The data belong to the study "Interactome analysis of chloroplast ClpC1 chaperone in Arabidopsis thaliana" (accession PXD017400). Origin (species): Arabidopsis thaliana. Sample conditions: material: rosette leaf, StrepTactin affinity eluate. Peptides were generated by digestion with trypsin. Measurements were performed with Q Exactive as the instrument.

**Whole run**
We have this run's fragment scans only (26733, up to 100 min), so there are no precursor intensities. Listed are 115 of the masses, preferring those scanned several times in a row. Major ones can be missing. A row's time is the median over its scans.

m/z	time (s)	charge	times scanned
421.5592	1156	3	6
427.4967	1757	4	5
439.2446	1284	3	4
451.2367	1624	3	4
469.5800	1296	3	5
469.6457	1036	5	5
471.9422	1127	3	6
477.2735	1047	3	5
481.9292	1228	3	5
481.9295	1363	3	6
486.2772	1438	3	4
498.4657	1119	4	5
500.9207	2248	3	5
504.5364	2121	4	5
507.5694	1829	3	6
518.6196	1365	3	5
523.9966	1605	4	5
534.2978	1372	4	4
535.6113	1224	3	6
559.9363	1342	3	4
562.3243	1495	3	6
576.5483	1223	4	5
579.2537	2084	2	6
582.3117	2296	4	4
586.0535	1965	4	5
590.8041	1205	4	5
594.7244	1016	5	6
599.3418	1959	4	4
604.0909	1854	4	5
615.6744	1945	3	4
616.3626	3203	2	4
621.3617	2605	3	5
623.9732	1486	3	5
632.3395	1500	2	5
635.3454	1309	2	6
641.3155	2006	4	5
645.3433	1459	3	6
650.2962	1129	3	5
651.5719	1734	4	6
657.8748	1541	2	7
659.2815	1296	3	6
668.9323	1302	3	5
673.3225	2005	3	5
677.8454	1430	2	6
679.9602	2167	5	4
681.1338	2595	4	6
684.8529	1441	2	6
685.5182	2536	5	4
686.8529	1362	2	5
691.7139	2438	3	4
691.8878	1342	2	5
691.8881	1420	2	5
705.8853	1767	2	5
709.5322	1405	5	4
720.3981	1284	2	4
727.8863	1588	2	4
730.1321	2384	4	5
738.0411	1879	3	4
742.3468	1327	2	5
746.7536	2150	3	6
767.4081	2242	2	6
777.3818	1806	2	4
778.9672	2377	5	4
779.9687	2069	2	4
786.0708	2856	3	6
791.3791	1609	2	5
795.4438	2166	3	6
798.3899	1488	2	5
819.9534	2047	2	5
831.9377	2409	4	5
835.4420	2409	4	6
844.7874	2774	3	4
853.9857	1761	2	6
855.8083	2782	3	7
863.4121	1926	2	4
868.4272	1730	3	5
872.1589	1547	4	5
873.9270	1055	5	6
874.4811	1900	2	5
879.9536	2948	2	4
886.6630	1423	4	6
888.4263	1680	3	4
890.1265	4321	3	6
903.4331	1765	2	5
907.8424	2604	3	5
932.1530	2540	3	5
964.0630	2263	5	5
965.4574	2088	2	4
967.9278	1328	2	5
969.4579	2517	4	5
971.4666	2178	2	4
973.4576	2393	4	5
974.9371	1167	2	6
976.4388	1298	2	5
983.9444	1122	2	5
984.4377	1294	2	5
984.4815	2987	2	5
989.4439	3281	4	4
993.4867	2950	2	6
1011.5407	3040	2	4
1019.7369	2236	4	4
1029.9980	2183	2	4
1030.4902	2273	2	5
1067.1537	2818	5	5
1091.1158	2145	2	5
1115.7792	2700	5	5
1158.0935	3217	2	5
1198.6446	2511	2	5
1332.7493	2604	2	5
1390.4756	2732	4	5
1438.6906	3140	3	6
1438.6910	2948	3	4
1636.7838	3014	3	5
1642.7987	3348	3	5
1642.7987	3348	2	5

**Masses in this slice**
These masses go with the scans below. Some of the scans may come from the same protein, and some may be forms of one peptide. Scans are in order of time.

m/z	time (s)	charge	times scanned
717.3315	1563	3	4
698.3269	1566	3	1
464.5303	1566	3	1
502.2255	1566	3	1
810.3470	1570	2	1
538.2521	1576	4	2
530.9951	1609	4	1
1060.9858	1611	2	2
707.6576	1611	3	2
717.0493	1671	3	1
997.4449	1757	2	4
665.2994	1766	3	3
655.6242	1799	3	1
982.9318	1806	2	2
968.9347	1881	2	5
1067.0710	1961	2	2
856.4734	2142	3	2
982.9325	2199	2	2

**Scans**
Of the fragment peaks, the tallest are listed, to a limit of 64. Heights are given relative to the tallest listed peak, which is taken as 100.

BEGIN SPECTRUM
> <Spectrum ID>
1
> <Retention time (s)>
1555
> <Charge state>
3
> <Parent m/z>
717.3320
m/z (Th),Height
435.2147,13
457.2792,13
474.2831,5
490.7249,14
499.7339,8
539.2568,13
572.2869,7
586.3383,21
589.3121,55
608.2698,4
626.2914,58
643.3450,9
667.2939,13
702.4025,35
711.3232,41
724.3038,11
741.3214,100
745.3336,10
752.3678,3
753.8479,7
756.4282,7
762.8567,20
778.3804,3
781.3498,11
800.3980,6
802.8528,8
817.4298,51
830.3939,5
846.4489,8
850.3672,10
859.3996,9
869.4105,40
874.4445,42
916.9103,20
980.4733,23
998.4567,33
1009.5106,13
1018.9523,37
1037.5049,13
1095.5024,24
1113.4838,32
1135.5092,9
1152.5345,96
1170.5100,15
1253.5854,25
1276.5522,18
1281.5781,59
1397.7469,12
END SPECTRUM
Shortlist:
- RIGFDLD(cam)YDEKDSSYNR, probability 0.55
- RIGFDLDYD(cam)EKDSSYNR, probability 0.20
These differ only in where the modification sits.
Protein: Chaperone protein ClpC1, chloroplastic (CLPC1, Q9FI56), if the peptide is right
Peak identities for the leading candidate:
539.2568 y4
626.2914 y5
741.3214 y6
869.4105 y7
435.2147 y7 2+
998.4567 y8
499.7339 y8 2+
1113.4838 y9
1276.5522 y10
781.3498 y12 2+
474.2831 b4
589.3121 b5
702.4025 b6
874.4445 b7
1037.5049 b8
1152.5345 b9
1281.5781 b10
762.8567 b12 2+
608.2698 y5-H2O
724.3038 y6-NH3
490.7249 y8-H2O 2+
572.2869 b5-NH3
1135.5092 b9-NH3
753.8479 b12-H2O 2+
846.4489 a7
1009.5106 a8
1253.5854 a10
711.3232 prec-H2O 3+

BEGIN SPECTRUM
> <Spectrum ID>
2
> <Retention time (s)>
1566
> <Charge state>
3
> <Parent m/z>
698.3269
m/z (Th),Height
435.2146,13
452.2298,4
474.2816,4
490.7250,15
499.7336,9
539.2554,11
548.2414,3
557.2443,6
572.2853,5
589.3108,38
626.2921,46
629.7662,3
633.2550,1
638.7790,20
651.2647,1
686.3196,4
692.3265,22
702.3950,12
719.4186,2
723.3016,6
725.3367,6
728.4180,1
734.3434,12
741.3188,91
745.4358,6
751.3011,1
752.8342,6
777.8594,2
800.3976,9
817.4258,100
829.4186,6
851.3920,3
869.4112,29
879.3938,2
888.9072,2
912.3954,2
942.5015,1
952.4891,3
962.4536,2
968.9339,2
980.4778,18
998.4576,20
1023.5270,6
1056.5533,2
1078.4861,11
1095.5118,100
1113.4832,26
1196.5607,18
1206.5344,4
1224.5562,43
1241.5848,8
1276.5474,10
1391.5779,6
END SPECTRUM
Shortlist:
- RIGFDLDYDEKDSSYNR, probability 0.99
Protein: Chaperone protein ClpC1, chloroplastic (CLPC1, Q9FI56)
Peak identities:
452.2298 y3
539.2554 y4
626.2921 y5
741.3188 y6
869.4112 y7
435.2146 y7 2+
998.4576 y8
499.7336 y8 2+
1113.4832 y9
557.2443 y9 2+
1276.5474 y10
638.7790 y10 2+
1391.5779 y11
752.8342 y12 2+
912.3954 y15 2+
968.9339 y16 2+
474.2816 b4
589.3108 b5
702.3950 b6
817.4258 b7
980.4778 b8
1095.5118 b9
1224.5562 b10
734.3434 b12 2+
777.8594 b13 2+
723.3016 y6-H2O
490.7250 y8-H2O 2+
548.2414 y9-H2O 2+
629.7662 y10-H2O 2+
572.2853 b5-NH3
800.3976 b7-NH3
1078.4861 b9-NH3
1206.5344 b10-H2O
725.3367 b12-H2O 2+
952.4891 a8
1196.5607 a10
692.3265 prec-H2O 3+

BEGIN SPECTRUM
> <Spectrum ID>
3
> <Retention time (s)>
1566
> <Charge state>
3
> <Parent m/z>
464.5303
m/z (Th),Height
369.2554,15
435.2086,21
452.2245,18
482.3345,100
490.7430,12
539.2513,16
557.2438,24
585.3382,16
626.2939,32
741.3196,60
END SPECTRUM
Compared with scan 2, the neutral mass is about 701.39 Da lighter. Shared peaks include that scan's y3, y4, y5, y6, y7 2+ and y9 2+.
Shortlist:
- DYDEKDSSYNR, probability 0.99
Protein: Chaperone protein ClpC1, chloroplastic (CLPC1, Q9FI56)
Peak identities:
452.2245 y3
539.2513 y4
626.2939 y5
741.3196 y6
435.2086 y7 2+
557.2438 y9 2+

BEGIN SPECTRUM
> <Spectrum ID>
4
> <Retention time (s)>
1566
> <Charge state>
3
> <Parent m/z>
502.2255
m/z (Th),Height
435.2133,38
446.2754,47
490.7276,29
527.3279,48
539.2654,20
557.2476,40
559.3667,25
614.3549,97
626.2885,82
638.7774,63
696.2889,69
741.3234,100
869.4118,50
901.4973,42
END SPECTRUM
Compared with scan 3, the neutral mass is about 113.09 Da heavier. Recurring here: scan 3's y5, y6, y7 2+ and y9 2+.
Shortlist:
- LDYDEKDSSYNR, probability 0.99
Protein: Chaperone protein ClpC1, chloroplastic (CLPC1, Q9FI56)
Peak identities:
539.2654 y4
626.2885 y5
741.3234 y6
869.4118 y7
435.2133 y7 2+
557.2476 y9 2+
638.7774 y10 2+
696.2889 y11 2+
490.7276 y8-H2O 2+

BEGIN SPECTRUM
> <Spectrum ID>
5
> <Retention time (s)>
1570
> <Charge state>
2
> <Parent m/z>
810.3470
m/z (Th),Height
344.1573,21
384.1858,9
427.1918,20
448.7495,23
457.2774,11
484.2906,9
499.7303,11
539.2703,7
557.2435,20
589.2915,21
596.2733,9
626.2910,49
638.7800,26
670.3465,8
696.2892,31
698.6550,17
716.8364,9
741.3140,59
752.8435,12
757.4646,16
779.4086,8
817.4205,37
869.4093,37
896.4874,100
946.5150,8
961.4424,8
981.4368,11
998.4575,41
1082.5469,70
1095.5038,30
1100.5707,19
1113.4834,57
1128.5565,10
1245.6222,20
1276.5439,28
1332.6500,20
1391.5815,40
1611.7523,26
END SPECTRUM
Compared with scan 4, the neutral mass is about 115.02 Da heavier. Shared peaks include scan 4's y5, y6, y7, y9 2+, y10 2+ and y11 2+.
Shortlist:
- DLDYDEKDSSYNR, probability 0.99
Protein: Chaperone protein ClpC1, chloroplastic (CLPC1, Q9FI56)
Peak identities:
626.2910 y5
741.3140 y6
869.4093 y7
998.4575 y8
499.7303 y8 2+
1113.4834 y9
557.2435 y9 2+
1276.5439 y10
638.7800 y10 2+
1391.5815 y11
696.2892 y11 2+
752.8435 y12 2+
981.4368 y8-NH3

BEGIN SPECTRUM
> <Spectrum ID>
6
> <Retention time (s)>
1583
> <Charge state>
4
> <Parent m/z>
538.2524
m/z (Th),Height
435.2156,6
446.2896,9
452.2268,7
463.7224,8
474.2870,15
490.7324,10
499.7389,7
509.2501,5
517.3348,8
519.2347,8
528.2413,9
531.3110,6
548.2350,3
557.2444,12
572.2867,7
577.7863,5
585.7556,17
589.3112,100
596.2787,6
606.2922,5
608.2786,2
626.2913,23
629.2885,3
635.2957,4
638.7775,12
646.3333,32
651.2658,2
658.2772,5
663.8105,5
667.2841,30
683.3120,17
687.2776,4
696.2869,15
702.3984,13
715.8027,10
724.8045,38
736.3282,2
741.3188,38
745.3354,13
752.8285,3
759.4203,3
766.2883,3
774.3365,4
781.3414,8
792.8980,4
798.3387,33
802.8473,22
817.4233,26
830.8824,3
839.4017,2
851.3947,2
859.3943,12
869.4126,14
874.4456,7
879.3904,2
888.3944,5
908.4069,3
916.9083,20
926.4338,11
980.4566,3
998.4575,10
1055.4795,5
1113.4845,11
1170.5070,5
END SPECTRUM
Shortlist:
- RIGFDLDYDEK(cam)DSSYNR, probability 0.40
- RIGFDLDYDE(cam)KDSSYNR, probability 0.10
- RIGFDLDYDEKD(cam)SSYNR, probability 0.10
- RIGFDLDYD(cam)EKDSSYNR, probability 0.05
These differ only in where the modification sits.
Protein: Chaperone protein ClpC1, chloroplastic (CLPC1, Q9FI56), if the peptide is right
Peak identities for the leading candidate:
452.2268 y3
626.2913 y5
741.3188 y6
926.4338 y7
463.7224 y7 2+
1055.4795 y8
528.2413 y8 2+
1170.5070 y9
585.7556 y9 2+
667.2841 y10 2+
724.8045 y11 2+
781.3414 y12 2+
474.2870 b4
589.3112 b5
702.3984 b6
817.4233 b7
608.2786 y5-H2O
519.2347 y8-H2O 2+
658.2772 y10-H2O 2+
715.8027 y11-H2O 2+
572.2867 b5-NH3
446.2896 a4

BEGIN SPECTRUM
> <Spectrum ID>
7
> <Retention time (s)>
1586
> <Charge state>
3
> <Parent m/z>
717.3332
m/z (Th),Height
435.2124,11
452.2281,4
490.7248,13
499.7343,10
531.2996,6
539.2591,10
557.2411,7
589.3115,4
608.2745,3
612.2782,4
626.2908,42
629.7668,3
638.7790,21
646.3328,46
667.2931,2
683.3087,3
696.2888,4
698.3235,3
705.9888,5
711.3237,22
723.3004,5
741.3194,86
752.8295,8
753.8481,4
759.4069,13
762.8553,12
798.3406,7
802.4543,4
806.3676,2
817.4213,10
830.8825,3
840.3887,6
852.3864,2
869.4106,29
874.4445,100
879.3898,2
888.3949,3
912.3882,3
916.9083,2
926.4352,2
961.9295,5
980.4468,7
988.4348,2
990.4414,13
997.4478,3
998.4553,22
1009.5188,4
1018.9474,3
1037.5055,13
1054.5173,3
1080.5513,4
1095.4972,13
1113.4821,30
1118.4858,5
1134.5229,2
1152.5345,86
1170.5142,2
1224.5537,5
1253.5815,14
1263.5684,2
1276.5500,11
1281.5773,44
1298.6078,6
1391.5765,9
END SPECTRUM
Shortlist:
- RIGFD(cam)LDYDEKDSSYNR, probability 0.40
- (cam)-RIGFDLDYDEKDSSYNR, probability 0.25
These differ only in where the modification sits.
Protein: Chaperone protein ClpC1, chloroplastic (CLPC1, Q9FI56), if the peptide is right
Peak identities for the leading candidate:
452.2281 y3
539.2591 y4
626.2908 y5
741.3194 y6
869.4106 y7
435.2124 y7 2+
998.4553 y8
499.7343 y8 2+
1113.4821 y9
557.2411 y9 2+
1276.5500 y10
638.7790 y10 2+
1391.5765 y11
696.2888 y11 2+
752.8295 y12 2+
912.3882 y14 2+
997.4478 y16 2+
646.3328 b5
759.4069 b6
874.4445 b7
1037.5055 b8
1152.5345 b9
1281.5773 b10
762.8553 b12 2+
806.3676 b13 2+
988.4348 b16 2+
608.2745 y5-H2O
723.3004 y6-H2O
852.3864 y7-NH3
980.4468 y8-H2O
490.7248 y8-H2O 2+
629.7668 y10-H2O 2+
1134.5229 b9-H2O
1263.5684 b10-H2O
753.8481 b12-H2O 2+
1009.5188 a8
1253.5815 a10
711.3237 prec-H2O 3+

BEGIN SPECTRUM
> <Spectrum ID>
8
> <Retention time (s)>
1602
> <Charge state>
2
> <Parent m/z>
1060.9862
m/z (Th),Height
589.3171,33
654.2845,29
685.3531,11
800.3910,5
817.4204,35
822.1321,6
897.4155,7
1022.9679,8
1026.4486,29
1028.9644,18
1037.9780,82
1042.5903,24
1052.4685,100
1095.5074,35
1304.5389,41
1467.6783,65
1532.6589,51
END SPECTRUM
Shortlist:
- RIGFDLDYDEKDS(fo)SYNR, probability 0.20
- RIGFDLDYDEKDSS(fo)YNR, probability 0.20
These differ only in where the modification sits.
Protein: Chaperone protein ClpC1, chloroplastic (CLPC1, Q9FI56), if the peptide is right
Peak identities for the leading candidate:
654.2845 y5
897.4155 y7
1026.4486 y8
1304.5389 y10
1532.6589 y12
817.4204 b7
1095.5074 b9
1467.6783 b12
800.3910 b7-NH3
1052.4685 prec-NH3 2+

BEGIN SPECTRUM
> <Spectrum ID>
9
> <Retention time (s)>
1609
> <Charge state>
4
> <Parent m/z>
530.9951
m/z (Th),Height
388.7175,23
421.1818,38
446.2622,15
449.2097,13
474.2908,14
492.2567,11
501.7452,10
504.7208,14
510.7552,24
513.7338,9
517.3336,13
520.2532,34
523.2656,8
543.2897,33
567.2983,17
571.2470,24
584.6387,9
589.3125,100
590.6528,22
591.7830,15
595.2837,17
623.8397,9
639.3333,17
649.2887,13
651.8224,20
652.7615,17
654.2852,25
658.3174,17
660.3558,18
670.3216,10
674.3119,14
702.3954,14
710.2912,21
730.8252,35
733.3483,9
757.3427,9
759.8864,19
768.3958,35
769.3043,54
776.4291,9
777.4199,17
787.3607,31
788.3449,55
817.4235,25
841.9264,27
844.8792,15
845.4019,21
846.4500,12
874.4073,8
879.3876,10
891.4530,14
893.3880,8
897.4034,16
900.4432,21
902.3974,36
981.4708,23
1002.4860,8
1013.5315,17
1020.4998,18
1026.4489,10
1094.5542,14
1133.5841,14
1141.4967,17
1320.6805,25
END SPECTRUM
Shortlist:
- RIGFDLDYDEKDS(fo)SYNR, probability 0.45
- RIGFDLDYDEKDSS(fo)YNR, probability 0.45
These differ only in where the modification sits.
Protein: Chaperone protein ClpC1, chloroplastic (CLPC1, Q9FI56)
Peak identities for the leading candidate:
654.2852 y5
769.3043 y6
897.4034 y7
449.2097 y7 2+
1026.4489 y8
513.7338 y8 2+
1141.4967 y9
571.2470 y9 2+
652.7615 y10 2+
710.2912 y11 2+
474.2908 b4
589.3125 b5
702.3954 b6
817.4235 b7
879.3876 y7-H2O
504.7208 y8-H2O 2+

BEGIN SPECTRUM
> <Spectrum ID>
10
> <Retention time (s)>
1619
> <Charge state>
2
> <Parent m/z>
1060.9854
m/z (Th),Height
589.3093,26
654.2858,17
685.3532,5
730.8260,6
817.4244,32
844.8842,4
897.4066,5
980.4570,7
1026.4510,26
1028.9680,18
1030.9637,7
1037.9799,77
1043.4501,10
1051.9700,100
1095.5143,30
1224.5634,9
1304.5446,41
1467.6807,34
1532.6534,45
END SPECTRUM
Shortlist:
- RIGFDLDYDEKDS(fo)SYNR, probability 0.20
- RIGFDLDYDEKDSS(fo)YNR, probability 0.20
These differ only in where the modification sits.
Protein: Chaperone protein ClpC1, chloroplastic (CLPC1, Q9FI56), if the peptide is right
Peak identities for the leading candidate:
654.2858 y5
897.4066 y7
1026.4510 y8
1304.5446 y10
1532.6534 y12
589.3093 b5
817.4244 b7
1095.5143 b9
1224.5634 b10
1467.6807 b12
1051.9700 prec-H2O 2+

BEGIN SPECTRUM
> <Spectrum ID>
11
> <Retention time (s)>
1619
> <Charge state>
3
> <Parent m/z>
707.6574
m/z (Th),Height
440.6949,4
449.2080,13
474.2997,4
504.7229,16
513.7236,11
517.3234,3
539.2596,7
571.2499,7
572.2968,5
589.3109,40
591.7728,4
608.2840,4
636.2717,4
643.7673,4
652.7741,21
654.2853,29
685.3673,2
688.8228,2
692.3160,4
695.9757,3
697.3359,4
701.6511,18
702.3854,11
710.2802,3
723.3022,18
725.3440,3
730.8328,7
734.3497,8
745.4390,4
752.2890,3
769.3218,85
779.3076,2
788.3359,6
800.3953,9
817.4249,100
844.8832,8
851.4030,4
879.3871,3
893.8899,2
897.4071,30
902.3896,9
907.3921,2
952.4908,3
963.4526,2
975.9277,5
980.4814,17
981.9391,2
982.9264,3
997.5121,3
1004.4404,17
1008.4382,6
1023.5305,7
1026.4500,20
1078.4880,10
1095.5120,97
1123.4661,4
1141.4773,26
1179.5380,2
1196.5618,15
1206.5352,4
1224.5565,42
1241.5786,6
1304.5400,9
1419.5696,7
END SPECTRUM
Relative to scan 2, the neutral mass is about 27.99 Da heavier. Shared peaks include that scan's b5, b7, b8, b9, b10, b12 2+ and y4. Moved by the same mass, divided by the ion's charge: that scan's y5 to 654.2853, y7 to 897.4071, y7 2+ to 449.2080, y8 to 1026.4500, y8 2+ to 513.7236.
Shortlist:
- RIGFDLDYDEKDS(fo)SYNR, probability 0.85
Protein: Chaperone protein ClpC1, chloroplastic (CLPC1, Q9FI56)
Peak identities:
539.2596 y4
654.2853 y5
897.4071 y7
449.2080 y7 2+
1026.4500 y8
513.7236 y8 2+
1141.4773 y9
1304.5400 y10
652.7741 y10 2+
1419.5696 y11
982.9264 y16 2+
589.3109 b5
817.4249 b7
980.4814 b8
1095.5120 b9
1224.5565 b10
734.3497 b12 2+
636.2717 y5-H2O
752.2890 y6-NH3
440.6949 y7-NH3 2+
1008.4382 y8-H2O
504.7229 y8-H2O 2+
1123.4661 y9-H2O
643.7673 y10-H2O 2+
685.3673 b6-NH3
800.3953 b7-NH3
963.4526 b8-NH3
1078.4880 b9-NH3
1206.5352 b10-H2O
725.3440 b12-H2O 2+
952.4908 a8
1196.5618 a10
701.6511 prec-H2O 3+

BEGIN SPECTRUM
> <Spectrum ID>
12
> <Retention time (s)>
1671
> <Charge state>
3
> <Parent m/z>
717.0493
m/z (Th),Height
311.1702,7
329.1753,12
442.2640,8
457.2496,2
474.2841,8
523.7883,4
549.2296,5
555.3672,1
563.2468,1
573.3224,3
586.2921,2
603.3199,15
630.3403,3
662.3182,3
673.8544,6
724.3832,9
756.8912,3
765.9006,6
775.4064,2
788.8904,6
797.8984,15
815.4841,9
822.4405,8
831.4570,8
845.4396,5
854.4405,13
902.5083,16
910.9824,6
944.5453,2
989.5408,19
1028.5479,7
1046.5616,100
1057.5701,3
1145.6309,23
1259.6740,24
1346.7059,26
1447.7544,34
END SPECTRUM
Shortlist:
- NTLLIM(ox)TSNVGSSVIEK(cam)GGR, probability 0.70
Protein: Chaperone protein ClpC1, chloroplastic (CLPC1, Q9FI56) (or a close relative), if the peptide is right
Peak identities:
474.2841 y4
603.3199 y5
902.5083 y8
989.5408 y9
1046.5616 y10
523.7883 y10 2+
1145.6309 y11
573.3224 y11 2+
1259.6740 y12
630.3403 y12 2+
1346.7059 y13
673.8544 y13 2+
1447.7544 y14
724.3832 y14 2+
797.8984 y15 2+
854.4405 y16 2+
910.9824 y17 2+
442.2640 b4
457.2496 y4-NH3
586.2921 y5-NH3
1028.5479 y10-H2O
765.9006 y15-CH4SO 2+
788.8904 y15-H2O 2+
822.4405 y16-CH4SO 2+
845.4396 y16-H2O 2+
311.1702 b3-H2O

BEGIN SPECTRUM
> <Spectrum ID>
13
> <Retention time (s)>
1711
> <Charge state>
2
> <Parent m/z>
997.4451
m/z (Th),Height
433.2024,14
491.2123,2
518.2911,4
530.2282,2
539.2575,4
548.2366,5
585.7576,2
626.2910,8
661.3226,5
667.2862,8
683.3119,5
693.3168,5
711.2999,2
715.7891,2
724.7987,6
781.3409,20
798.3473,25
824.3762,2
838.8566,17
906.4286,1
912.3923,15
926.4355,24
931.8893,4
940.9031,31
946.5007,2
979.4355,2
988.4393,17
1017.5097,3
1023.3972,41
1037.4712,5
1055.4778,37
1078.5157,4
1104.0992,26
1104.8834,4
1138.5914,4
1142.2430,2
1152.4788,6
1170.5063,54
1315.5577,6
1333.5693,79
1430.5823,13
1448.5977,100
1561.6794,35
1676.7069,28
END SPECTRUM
Compared with scan 4, this peptide measures about 489.22 Da heavier. Shared peaks include that scan's y4 and y5. Moved by the same mass, divided by the ion's charge: that scan's y11 2+ to 940.9031 (y15 2+ here).
Shortlist:
- IGFDLDYDEKD(cam)SSYNR, probability 0.50
- IGFDLDYDEK(cam)DSSYNR, probability 0.20
These differ only in where the modification sits.
Protein: Chaperone protein ClpC1, chloroplastic (CLPC1, Q9FI56), if the peptide is right
Peak identities for the leading candidate:
539.2575 y4
626.2910 y5
798.3473 y6
926.4355 y7
1055.4778 y8
1170.5063 y9
585.7576 y9 2+
1333.5693 y10
667.2862 y10 2+
1448.5977 y11
724.7987 y11 2+
1561.6794 y12
781.3409 y12 2+
1676.7069 y13
838.8566 y13 2+
912.3923 y14 2+
940.9031 y15 2+
661.3226 b6
1037.4712 y8-H2O
1315.5577 y10-H2O
1430.5823 y11-H2O
931.8893 y15-H2O 2+
988.4393 prec-H2O 2+
491.2123 internal FDLD

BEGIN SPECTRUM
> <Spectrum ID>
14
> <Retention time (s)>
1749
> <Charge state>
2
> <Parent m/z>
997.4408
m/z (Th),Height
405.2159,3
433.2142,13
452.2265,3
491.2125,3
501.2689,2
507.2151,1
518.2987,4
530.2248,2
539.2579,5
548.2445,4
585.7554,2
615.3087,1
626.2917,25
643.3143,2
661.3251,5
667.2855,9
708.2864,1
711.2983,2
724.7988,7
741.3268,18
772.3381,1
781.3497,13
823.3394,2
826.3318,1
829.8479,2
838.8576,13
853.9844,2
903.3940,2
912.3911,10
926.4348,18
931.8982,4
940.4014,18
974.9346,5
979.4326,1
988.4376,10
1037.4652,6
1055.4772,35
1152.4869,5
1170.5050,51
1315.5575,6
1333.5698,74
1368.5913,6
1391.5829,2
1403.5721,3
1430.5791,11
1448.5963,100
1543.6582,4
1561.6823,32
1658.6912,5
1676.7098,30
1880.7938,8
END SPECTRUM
Against scan 2, this peptide measures about 99.09 Da lighter. Shared peaks include scan 2's y3, y4 and y5.
Shortlist:
- IGFDLDYDEK(cam)DSSYNR, probability 0.70
Protein: Chaperone protein ClpC1, chloroplastic (CLPC1, Q9FI56), if the peptide is right
Peak identities:
452.2265 y3
539.2579 y4
626.2917 y5
926.4348 y7
1055.4772 y8
1170.5050 y9
585.7554 y9 2+
1333.5698 y10
667.2855 y10 2+
1448.5963 y11
724.7988 y11 2+
1561.6823 y12
781.3497 y12 2+
1676.7098 y13
838.8576 y13 2+
912.3911 y14 2+
1880.7938 y15
433.2142 b4
661.3251 b6
1368.5913 b11
1037.4652 y8-H2O
1152.4869 y9-H2O
1315.5575 y10-H2O
1430.5791 y11-H2O
1543.6582 y12-H2O
772.3381 y12-H2O 2+
1658.6912 y13-H2O
829.8479 y13-H2O 2+
903.3940 y14-H2O 2+
931.8982 y15-H2O 2+
643.3143 b6-H2O
405.2159 a4
988.4376 prec-H2O 2+
491.2125 internal FDLD

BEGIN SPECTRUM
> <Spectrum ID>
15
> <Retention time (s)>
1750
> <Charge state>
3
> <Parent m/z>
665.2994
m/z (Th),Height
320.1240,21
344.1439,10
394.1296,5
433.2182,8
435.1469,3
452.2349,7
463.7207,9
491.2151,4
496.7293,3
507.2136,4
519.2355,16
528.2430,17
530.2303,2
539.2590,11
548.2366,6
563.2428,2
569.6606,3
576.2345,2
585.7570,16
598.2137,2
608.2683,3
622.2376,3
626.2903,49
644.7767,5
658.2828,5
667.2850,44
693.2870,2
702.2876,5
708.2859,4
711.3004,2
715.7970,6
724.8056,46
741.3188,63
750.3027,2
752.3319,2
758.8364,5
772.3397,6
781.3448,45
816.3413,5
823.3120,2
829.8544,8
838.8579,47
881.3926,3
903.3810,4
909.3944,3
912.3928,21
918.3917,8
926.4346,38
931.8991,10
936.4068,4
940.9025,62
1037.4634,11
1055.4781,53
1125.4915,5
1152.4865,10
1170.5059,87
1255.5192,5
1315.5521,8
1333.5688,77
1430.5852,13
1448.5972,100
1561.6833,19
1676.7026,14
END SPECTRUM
Compared with scan 2, this peptide measures about 99.08 Da lighter. Recurring here: that scan's y4, y5 and y6.
Shortlist:
- IGFDLDYDEK(cam)DSSYNR, probability 0.90
Protein: Chaperone protein ClpC1, chloroplastic (CLPC1, Q9FI56)
Peak identities:
539.2590 y4
626.2903 y5
741.3188 y6
926.4346 y7
463.7207 y7 2+
1055.4781 y8
528.2430 y8 2+
1170.5059 y9
585.7570 y9 2+
1333.5688 y10
667.2850 y10 2+
1448.5972 y11
724.8056 y11 2+
1561.6833 y12
781.3448 y12 2+
1676.7026 y13
838.8579 y13 2+
912.3928 y14 2+
940.9025 y15 2+
1037.4634 y8-H2O
519.2355 y8-H2O 2+
1152.4865 y9-H2O
1315.5521 y10-H2O
658.2828 y10-H2O 2+
1430.5852 y11-H2O
715.7970 y11-H2O 2+
772.3397 y12-H2O 2+
829.8544 y13-H2O 2+
903.3810 y14-H2O 2+
931.8991 y15-H2O 2+
320.1240 internal GFD
344.1439 internal DLD
491.2151 internal FDLD
507.2136 internal DLDY

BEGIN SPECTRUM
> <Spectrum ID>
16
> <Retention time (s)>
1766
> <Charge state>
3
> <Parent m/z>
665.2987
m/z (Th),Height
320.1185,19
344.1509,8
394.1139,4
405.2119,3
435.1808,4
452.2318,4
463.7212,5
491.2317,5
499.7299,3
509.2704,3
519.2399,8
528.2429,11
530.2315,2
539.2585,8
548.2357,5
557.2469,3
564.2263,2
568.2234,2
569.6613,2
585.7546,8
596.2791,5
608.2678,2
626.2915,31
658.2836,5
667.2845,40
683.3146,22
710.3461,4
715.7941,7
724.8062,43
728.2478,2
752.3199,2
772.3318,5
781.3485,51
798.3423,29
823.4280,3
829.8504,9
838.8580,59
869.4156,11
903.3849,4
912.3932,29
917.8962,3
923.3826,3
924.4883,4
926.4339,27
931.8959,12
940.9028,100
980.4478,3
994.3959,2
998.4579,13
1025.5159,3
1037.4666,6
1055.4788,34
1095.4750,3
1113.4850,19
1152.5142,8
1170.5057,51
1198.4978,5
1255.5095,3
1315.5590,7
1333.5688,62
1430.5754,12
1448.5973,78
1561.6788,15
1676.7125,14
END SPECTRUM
The same precursor as scan 15 and at about the same time. A modification may sit on another residue here, which would move the fragments between the two sites. Recurring here: that scan's y11, y11 2+, y12, y12 2+, y13, y13 2+, y14 2+ and y15 2+.
Shortlist:
- IGFDLDYDEKD(cam)SSYNR, probability 0.70
Protein: Chaperone protein ClpC1, chloroplastic (CLPC1, Q9FI56), if the peptide is right
Peak identities:
539.2585 y4
626.2915 y5
798.3423 y6
926.4339 y7
463.7212 y7 2+
1055.4788 y8
528.2429 y8 2+
1170.5057 y9
585.7546 y9 2+
1333.5688 y10
667.2845 y10 2+
1448.5973 y11
724.8062 y11 2+
1561.6788 y12
781.3485 y12 2+
1676.7125 y13
838.8580 y13 2+
912.3932 y14 2+
940.9028 y15 2+
1037.4666 y8-H2O
519.2399 y8-H2O 2+
1315.5590 y10-H2O
658.2836 y10-H2O 2+
1430.5754 y11-H2O
715.7941 y11-H2O 2+
772.3318 y12-H2O 2+
829.8504 y13-H2O 2+
903.3849 y14-H2O 2+
931.8959 y15-H2O 2+

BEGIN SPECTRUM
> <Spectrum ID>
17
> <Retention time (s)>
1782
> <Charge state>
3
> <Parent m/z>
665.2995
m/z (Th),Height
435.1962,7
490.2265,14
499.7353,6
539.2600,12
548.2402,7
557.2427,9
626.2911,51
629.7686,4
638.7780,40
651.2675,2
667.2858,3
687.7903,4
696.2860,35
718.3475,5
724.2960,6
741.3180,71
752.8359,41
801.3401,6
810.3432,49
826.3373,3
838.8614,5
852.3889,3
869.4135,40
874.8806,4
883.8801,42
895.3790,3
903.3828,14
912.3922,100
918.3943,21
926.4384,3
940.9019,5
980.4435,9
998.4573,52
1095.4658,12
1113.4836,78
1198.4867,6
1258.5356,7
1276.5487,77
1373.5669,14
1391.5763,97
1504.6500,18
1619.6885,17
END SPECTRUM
Same precursor as scan 15. A modification may sit on another residue here, which would move the fragments between the two sites. Shared peaks include scan 15's y4, y5 and y6.
Shortlist:
- (cam)-IGFDLDYDEKDSSYNR, probability 0.65
Protein: Chaperone protein ClpC1, chloroplastic (CLPC1, Q9FI56), if the peptide is right
Peak identities:
539.2600 y4
626.2911 y5
741.3180 y6
869.4135 y7
998.4573 y8
499.7353 y8 2+
1113.4836 y9
557.2427 y9 2+
1276.5487 y10
638.7780 y10 2+
1391.5763 y11
696.2860 y11 2+
1504.6500 y12
752.8359 y12 2+
1619.6885 y13
810.3432 y13 2+
883.8801 y14 2+
912.3922 y15 2+
490.2265 b4
718.3475 b6
435.1962 y3-NH3
724.2960 y6-NH3
852.3889 y7-NH3
980.4435 y8-H2O
1095.4658 y9-H2O
548.2402 y9-H2O 2+
1258.5356 y10-H2O
629.7686 y10-H2O 2+
1373.5669 y11-H2O
801.3401 y13-H2O 2+
874.8806 y14-H2O 2+
903.3828 y15-H2O 2+

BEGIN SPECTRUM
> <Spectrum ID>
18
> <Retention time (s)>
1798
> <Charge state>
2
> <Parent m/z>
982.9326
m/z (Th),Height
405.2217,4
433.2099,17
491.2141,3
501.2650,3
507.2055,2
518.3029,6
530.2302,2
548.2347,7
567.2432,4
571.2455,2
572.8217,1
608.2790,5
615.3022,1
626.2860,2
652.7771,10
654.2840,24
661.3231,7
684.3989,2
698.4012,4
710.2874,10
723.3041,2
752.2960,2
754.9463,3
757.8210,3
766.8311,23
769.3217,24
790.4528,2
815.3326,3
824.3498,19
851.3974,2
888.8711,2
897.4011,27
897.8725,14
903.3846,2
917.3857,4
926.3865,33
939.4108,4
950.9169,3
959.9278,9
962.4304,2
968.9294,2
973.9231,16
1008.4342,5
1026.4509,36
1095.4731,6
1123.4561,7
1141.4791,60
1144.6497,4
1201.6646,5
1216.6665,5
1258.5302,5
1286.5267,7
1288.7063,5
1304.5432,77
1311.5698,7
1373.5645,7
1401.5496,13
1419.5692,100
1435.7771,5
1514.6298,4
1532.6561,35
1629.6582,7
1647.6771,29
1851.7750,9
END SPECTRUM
Against scan 15, the neutral mass is about 29.03 Da lighter. Moved by the same mass, divided by the ion's charge: scan 15's y7 to 897.4011, y8 to 1026.4509, y9 to 1141.4791, y9 2+ to 571.2455, y10 to 1304.5432.
Shortlist:
- IGFDLDYDEKDSS(fo)YNR, probability 0.60
- IGFDLDYDEKDS(fo)SYNR, probability 0.25
These differ only in where the modification sits.
Protein: Chaperone protein ClpC1, chloroplastic (CLPC1, Q9FI56)
Peak identities for the leading candidate:
567.2432 y4
654.2840 y5
769.3217 y6
897.4011 y7
1026.4509 y8
1141.4791 y9
571.2455 y9 2+
1304.5432 y10
652.7771 y10 2+
1419.5692 y11
710.2874 y11 2+
1532.6561 y12
766.8311 y12 2+
1647.6771 y13
824.3498 y13 2+
897.8725 y14 2+
1851.7750 y15
926.3865 y15 2+
433.2099 b4
661.3231 b6
939.4108 b8
1311.5698 b11
752.2960 y6-NH3
1008.4342 y8-H2O
1123.4561 y9-H2O
1286.5267 y10-H2O
1401.5496 y11-H2O
1514.6298 y12-H2O
757.8210 y12-H2O 2+
1629.6582 y13-H2O
815.3326 y13-H2O 2+
888.8711 y14-H2O 2+
917.3857 y15-H2O 2+
973.9231 prec-H2O 2+
491.2141 internal FDLD

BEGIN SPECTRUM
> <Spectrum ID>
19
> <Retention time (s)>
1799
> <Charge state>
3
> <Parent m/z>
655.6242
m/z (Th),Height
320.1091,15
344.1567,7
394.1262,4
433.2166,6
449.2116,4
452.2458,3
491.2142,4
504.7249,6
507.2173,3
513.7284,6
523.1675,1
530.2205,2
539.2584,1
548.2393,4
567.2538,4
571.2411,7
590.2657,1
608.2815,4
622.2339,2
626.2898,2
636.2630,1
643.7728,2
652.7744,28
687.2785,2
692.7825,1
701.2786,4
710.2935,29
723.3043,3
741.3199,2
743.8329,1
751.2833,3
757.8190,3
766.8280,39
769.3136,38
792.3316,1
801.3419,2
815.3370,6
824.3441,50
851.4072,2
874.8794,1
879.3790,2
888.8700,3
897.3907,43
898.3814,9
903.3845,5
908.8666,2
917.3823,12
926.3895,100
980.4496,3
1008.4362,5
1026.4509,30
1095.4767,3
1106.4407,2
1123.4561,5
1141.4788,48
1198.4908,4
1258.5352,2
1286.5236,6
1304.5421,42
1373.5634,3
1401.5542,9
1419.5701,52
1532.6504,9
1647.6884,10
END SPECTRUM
Shortlist:
- IGFDLDYDEKDSS(fo)YNR, probability 0.30
- IGFDLDYDEKDS(fo)SYNR, probability 0.15
These differ only in where the modification sits.
Protein: Chaperone protein ClpC1, chloroplastic (CLPC1, Q9FI56), if the peptide is right
Peak identities for the leading candidate:
567.2538 y4
769.3136 y6
449.2116 y7 2+
1026.4509 y8
513.7284 y8 2+
1141.4788 y9
571.2411 y9 2+
1304.5421 y10
652.7744 y10 2+
1419.5701 y11
710.2935 y11 2+
1532.6504 y12
766.8280 y12 2+
1647.6884 y13
824.3441 y13 2+
926.3895 y15 2+
1008.4362 y8-H2O
504.7249 y8-H2O 2+
1286.5236 y10-H2O
643.7728 y10-H2O 2+
1401.5542 y11-H2O
701.2786 y11-H2O 2+
757.8190 y12-H2O 2+
815.3370 y13-H2O 2+
888.8700 y14-H2O 2+
917.3823 y15-H2O 2+
590.2657 b10-NH3 2+
394.1262 internal DYD
491.2142 internal FDLD
523.1675 internal DYDE

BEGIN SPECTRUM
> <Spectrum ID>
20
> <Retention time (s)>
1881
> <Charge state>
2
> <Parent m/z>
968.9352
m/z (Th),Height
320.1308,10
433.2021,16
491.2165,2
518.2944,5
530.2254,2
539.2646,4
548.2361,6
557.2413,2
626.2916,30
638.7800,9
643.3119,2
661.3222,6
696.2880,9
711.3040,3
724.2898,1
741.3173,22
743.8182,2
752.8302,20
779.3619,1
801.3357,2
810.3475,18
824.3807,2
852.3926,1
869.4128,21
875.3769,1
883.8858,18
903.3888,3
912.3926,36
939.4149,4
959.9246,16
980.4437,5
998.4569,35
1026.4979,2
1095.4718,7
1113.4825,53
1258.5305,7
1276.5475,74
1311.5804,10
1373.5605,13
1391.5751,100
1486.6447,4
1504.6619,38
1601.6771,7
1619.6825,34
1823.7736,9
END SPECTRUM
Against scan 15, the neutral mass is about 57.02 Da lighter. Recurring here: that scan's y4, y5 and y6. Moved by the same mass, divided by the ion's charge: that scan's y7 to 869.4128, y8 to 998.4569, y9 to 1113.4825, y9 2+ to 557.2413, y10 to 1276.5475.
Shortlist:
- IGFDLDYDEKDSSYNR, probability 0.99
Protein: Chaperone protein ClpC1, chloroplastic (CLPC1, Q9FI56)
Peak identities:
539.2646 y4
626.2916 y5
741.3173 y6
869.4128 y7
998.4569 y8
1113.4825 y9
557.2413 y9 2+
1276.5475 y10
638.7800 y10 2+
1391.5751 y11
696.2880 y11 2+
1504.6619 y12
752.8302 y12 2+
1619.6825 y13
810.3475 y13 2+
883.8858 y14 2+
1823.7736 y15
912.3926 y15 2+
661.3222 b6
824.3807 b7
939.4149 b8
1311.5804 b11
724.2898 y6-NH3
852.3926 y7-NH3
980.4437 y8-H2O
491.2165 y8-NH3 2+
1095.4718 y9-H2O
548.2361 y9-H2O 2+
1258.5305 y10-H2O
1373.5605 y11-H2O
1486.6447 y12-H2O
743.8182 y12-H2O 2+
1601.6771 y13-H2O
801.3357 y13-H2O 2+
875.3769 y14-NH3 2+
903.3888 y15-H2O 2+
643.3119 b6-H2O
959.9246 prec-H2O 2+

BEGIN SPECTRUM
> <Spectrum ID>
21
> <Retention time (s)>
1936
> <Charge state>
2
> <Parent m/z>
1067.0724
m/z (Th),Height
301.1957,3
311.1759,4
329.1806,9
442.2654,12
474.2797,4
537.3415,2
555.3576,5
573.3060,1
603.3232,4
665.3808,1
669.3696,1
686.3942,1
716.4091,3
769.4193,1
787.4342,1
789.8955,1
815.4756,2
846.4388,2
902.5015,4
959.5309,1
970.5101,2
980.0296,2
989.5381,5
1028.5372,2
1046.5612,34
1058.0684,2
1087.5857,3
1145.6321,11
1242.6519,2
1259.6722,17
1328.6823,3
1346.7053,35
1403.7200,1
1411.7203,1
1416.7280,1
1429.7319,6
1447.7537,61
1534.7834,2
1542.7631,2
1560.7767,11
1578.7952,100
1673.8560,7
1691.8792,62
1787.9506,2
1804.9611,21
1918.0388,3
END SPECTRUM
Shortlist:
- NTLLIMTSNVGSSVIEK(cam)GGR, probability 0.70
Protein: Chaperone protein ClpC1, chloroplastic (CLPC1, Q9FI56) (or a close relative), if the peptide is right
Peak identities:
474.2797 y4
603.3232 y5
716.4091 y6
815.4756 y7
902.5015 y8
989.5381 y9
1046.5612 y10
1145.6321 y11
1259.6722 y12
1346.7053 y13
1447.7537 y14
1578.7952 y15
789.8955 y15 2+
1691.8792 y16
846.4388 y16 2+
1804.9611 y17
1918.0388 y18
959.5309 y18 2+
329.1806 b3
442.2654 b4
555.3576 b5
686.3942 b6
787.4342 b7
1087.5857 b10
980.0296 b19 2+
1028.5372 y10-H2O
1242.6519 y12-NH3
1328.6823 y13-H2O
1429.7319 y14-H2O
1560.7767 y15-H2O
1673.8560 y16-H2O
1787.9506 y17-NH3
311.1759 b3-H2O
537.3415 b5-H2O
669.3696 b6-NH3
769.4193 b7-H2O
970.5101 b9-H2O
1058.0684 prec-H2O 2+

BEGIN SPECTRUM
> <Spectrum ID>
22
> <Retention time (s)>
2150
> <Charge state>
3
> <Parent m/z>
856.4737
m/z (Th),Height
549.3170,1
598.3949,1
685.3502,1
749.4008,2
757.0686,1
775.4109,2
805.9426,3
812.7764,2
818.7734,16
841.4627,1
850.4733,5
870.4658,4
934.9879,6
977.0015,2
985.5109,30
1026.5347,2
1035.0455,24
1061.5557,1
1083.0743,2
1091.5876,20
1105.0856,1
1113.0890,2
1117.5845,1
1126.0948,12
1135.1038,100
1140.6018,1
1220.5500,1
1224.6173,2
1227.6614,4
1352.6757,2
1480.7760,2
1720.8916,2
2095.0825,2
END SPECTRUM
Shortlist:
- IK(cam)SLVTEELKQYFRPEFLNR, probability 0.85
Protein: Chaperone protein ClpC1, chloroplastic (CLPC1, Q9FI56) (or a close relative)
Peak identities:
549.3170 y4
775.4109 y6
685.3502 y10 2+
749.4008 y11 2+
805.9426 y12 2+
870.4658 y13 2+
934.9879 y14 2+
985.5109 y15 2+
1035.0455 y16 2+
1091.5876 y17 2+
1135.1038 y18 2+
757.0686 y18 3+
1227.6614 y19 2+
818.7734 y19 3+
598.3949 b5
1061.5557 y8-NH3
1224.6173 y9-NH3
1352.6757 y10-NH3
1480.7760 y11-NH3
977.0015 y15-NH3 2+
1026.5347 y16-NH3 2+
1083.0743 y17-NH3 2+
1126.0948 y18-H2O 2+
850.4733 prec-H2O 3+

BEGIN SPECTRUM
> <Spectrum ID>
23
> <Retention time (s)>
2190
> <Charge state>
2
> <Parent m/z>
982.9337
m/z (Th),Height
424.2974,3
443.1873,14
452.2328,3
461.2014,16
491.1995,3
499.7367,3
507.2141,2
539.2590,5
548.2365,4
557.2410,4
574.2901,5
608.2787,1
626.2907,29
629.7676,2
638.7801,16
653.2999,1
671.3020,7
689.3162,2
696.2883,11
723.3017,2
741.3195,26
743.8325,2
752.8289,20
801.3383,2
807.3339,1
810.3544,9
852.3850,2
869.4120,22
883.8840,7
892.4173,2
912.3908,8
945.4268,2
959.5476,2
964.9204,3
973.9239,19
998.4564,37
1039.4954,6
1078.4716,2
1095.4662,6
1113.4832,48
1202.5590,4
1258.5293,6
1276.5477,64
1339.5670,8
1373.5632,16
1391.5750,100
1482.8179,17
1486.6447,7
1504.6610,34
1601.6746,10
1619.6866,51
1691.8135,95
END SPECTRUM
Against scan 20, this peptide measures about 28.00 Da heavier. The peaks in common include that scan's y11, y11 2+, y12, y12 2+, y13, y13 2+, y14 2+ and y15 2+. Moved by the same mass: that scan's b6 to 689.3162, b7 to 852.3850, b11 to 1339.5670.
Shortlist:
- (fo)-IGFDLDYDEKDSSYNR, probability 0.90
Protein: Chaperone protein ClpC1, chloroplastic (CLPC1, Q9FI56)
Peak identities:
452.2328 y3
539.2590 y4
626.2907 y5
741.3195 y6
869.4120 y7
998.4564 y8
499.7367 y8 2+
1113.4832 y9
557.2410 y9 2+
1276.5477 y10
638.7801 y10 2+
1391.5750 y11
696.2883 y11 2+
1504.6610 y12
752.8289 y12 2+
1619.6866 y13
810.3544 y13 2+
883.8840 y14 2+
912.3908 y15 2+
461.2014 b4
574.2901 b5
689.3162 b6
852.3850 b7
1339.5670 b11
608.2787 y5-H2O
723.3017 y6-H2O
1095.4662 y9-H2O
548.2365 y9-H2O 2+
1258.5293 y10-H2O
629.7676 y10-H2O 2+
1373.5632 y11-H2O
1486.6447 y12-H2O
743.8325 y12-H2O 2+
1601.6746 y13-H2O
801.3383 y13-H2O 2+
443.1873 b4-H2O
671.3020 b6-H2O
973.9239 prec-H2O 2+
507.2141 internal DLDY

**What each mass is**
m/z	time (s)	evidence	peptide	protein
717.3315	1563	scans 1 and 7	RIGFDLD(cam)YDEKDSSYNR (uncertain)	CLPC1, if the peptide is right
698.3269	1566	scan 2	RIGFDLDYDEKDSSYNR	CLPC1
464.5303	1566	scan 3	DYDEKDSSYNR	CLPC1
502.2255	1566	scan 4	LDYDEKDSSYNR	CLPC1
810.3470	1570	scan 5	DLDYDEKDSSYNR	CLPC1
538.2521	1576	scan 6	RIGFDLDYDEK(cam)DSSYNR (only a guess)	CLPC1, if the peptide is right
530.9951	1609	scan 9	RIGFDLDYDEKDS(fo)SYNR (site uncertain)	CLPC1
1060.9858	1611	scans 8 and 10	RIGFDLDYDEKDS(fo)SYNR (only a guess)	CLPC1, if the peptide is right
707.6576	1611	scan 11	RIGFDLDYDEKDS(fo)SYNR	CLPC1
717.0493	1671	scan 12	NTLLIM(ox)TSNVGSSVIEK(cam)GGR (uncertain)	CLPC1 (or a close relative), if the peptide is right
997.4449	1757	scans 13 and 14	IGFDLDYDEK(cam)DSSYNR (uncertain)	CLPC1, if the peptide is right
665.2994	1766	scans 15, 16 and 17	IGFDLDYDEK(cam)DSSYNR	CLPC1
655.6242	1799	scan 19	IGFDLDYDEKDSS(fo)YNR (only a guess)	CLPC1, if the peptide is right
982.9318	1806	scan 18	IGFDLDYDEKDSS(fo)YNR (site uncertain)	CLPC1
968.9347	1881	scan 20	IGFDLDYDEKDSSYNR	CLPC1
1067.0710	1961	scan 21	NTLLIMTSNVGSSVIEK(cam)GGR (uncertain)	CLPC1 (or a close relative), if the peptide is right
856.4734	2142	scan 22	IK(cam)SLVTEELKQYFRPEFLNR	CLPC1 (or a close relative)
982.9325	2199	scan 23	(fo)-IGFDLDYDEKDSSYNR	CLPC1

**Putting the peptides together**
- Scans 2, 3, 4, 5, 9, 11, 15, 18, 20, 22 and 23: 6 peptides of Chaperone protein ClpC1, chloroplastic (CLPC1, Q9FI56). These scans cover residues 771-807 of its 929 residues. 1 of the peptides could also come from a close relative. Scans 1, 6, 7, 8, 10, 12, 13, 14, 16, 17, 19 and 21 may belong here too.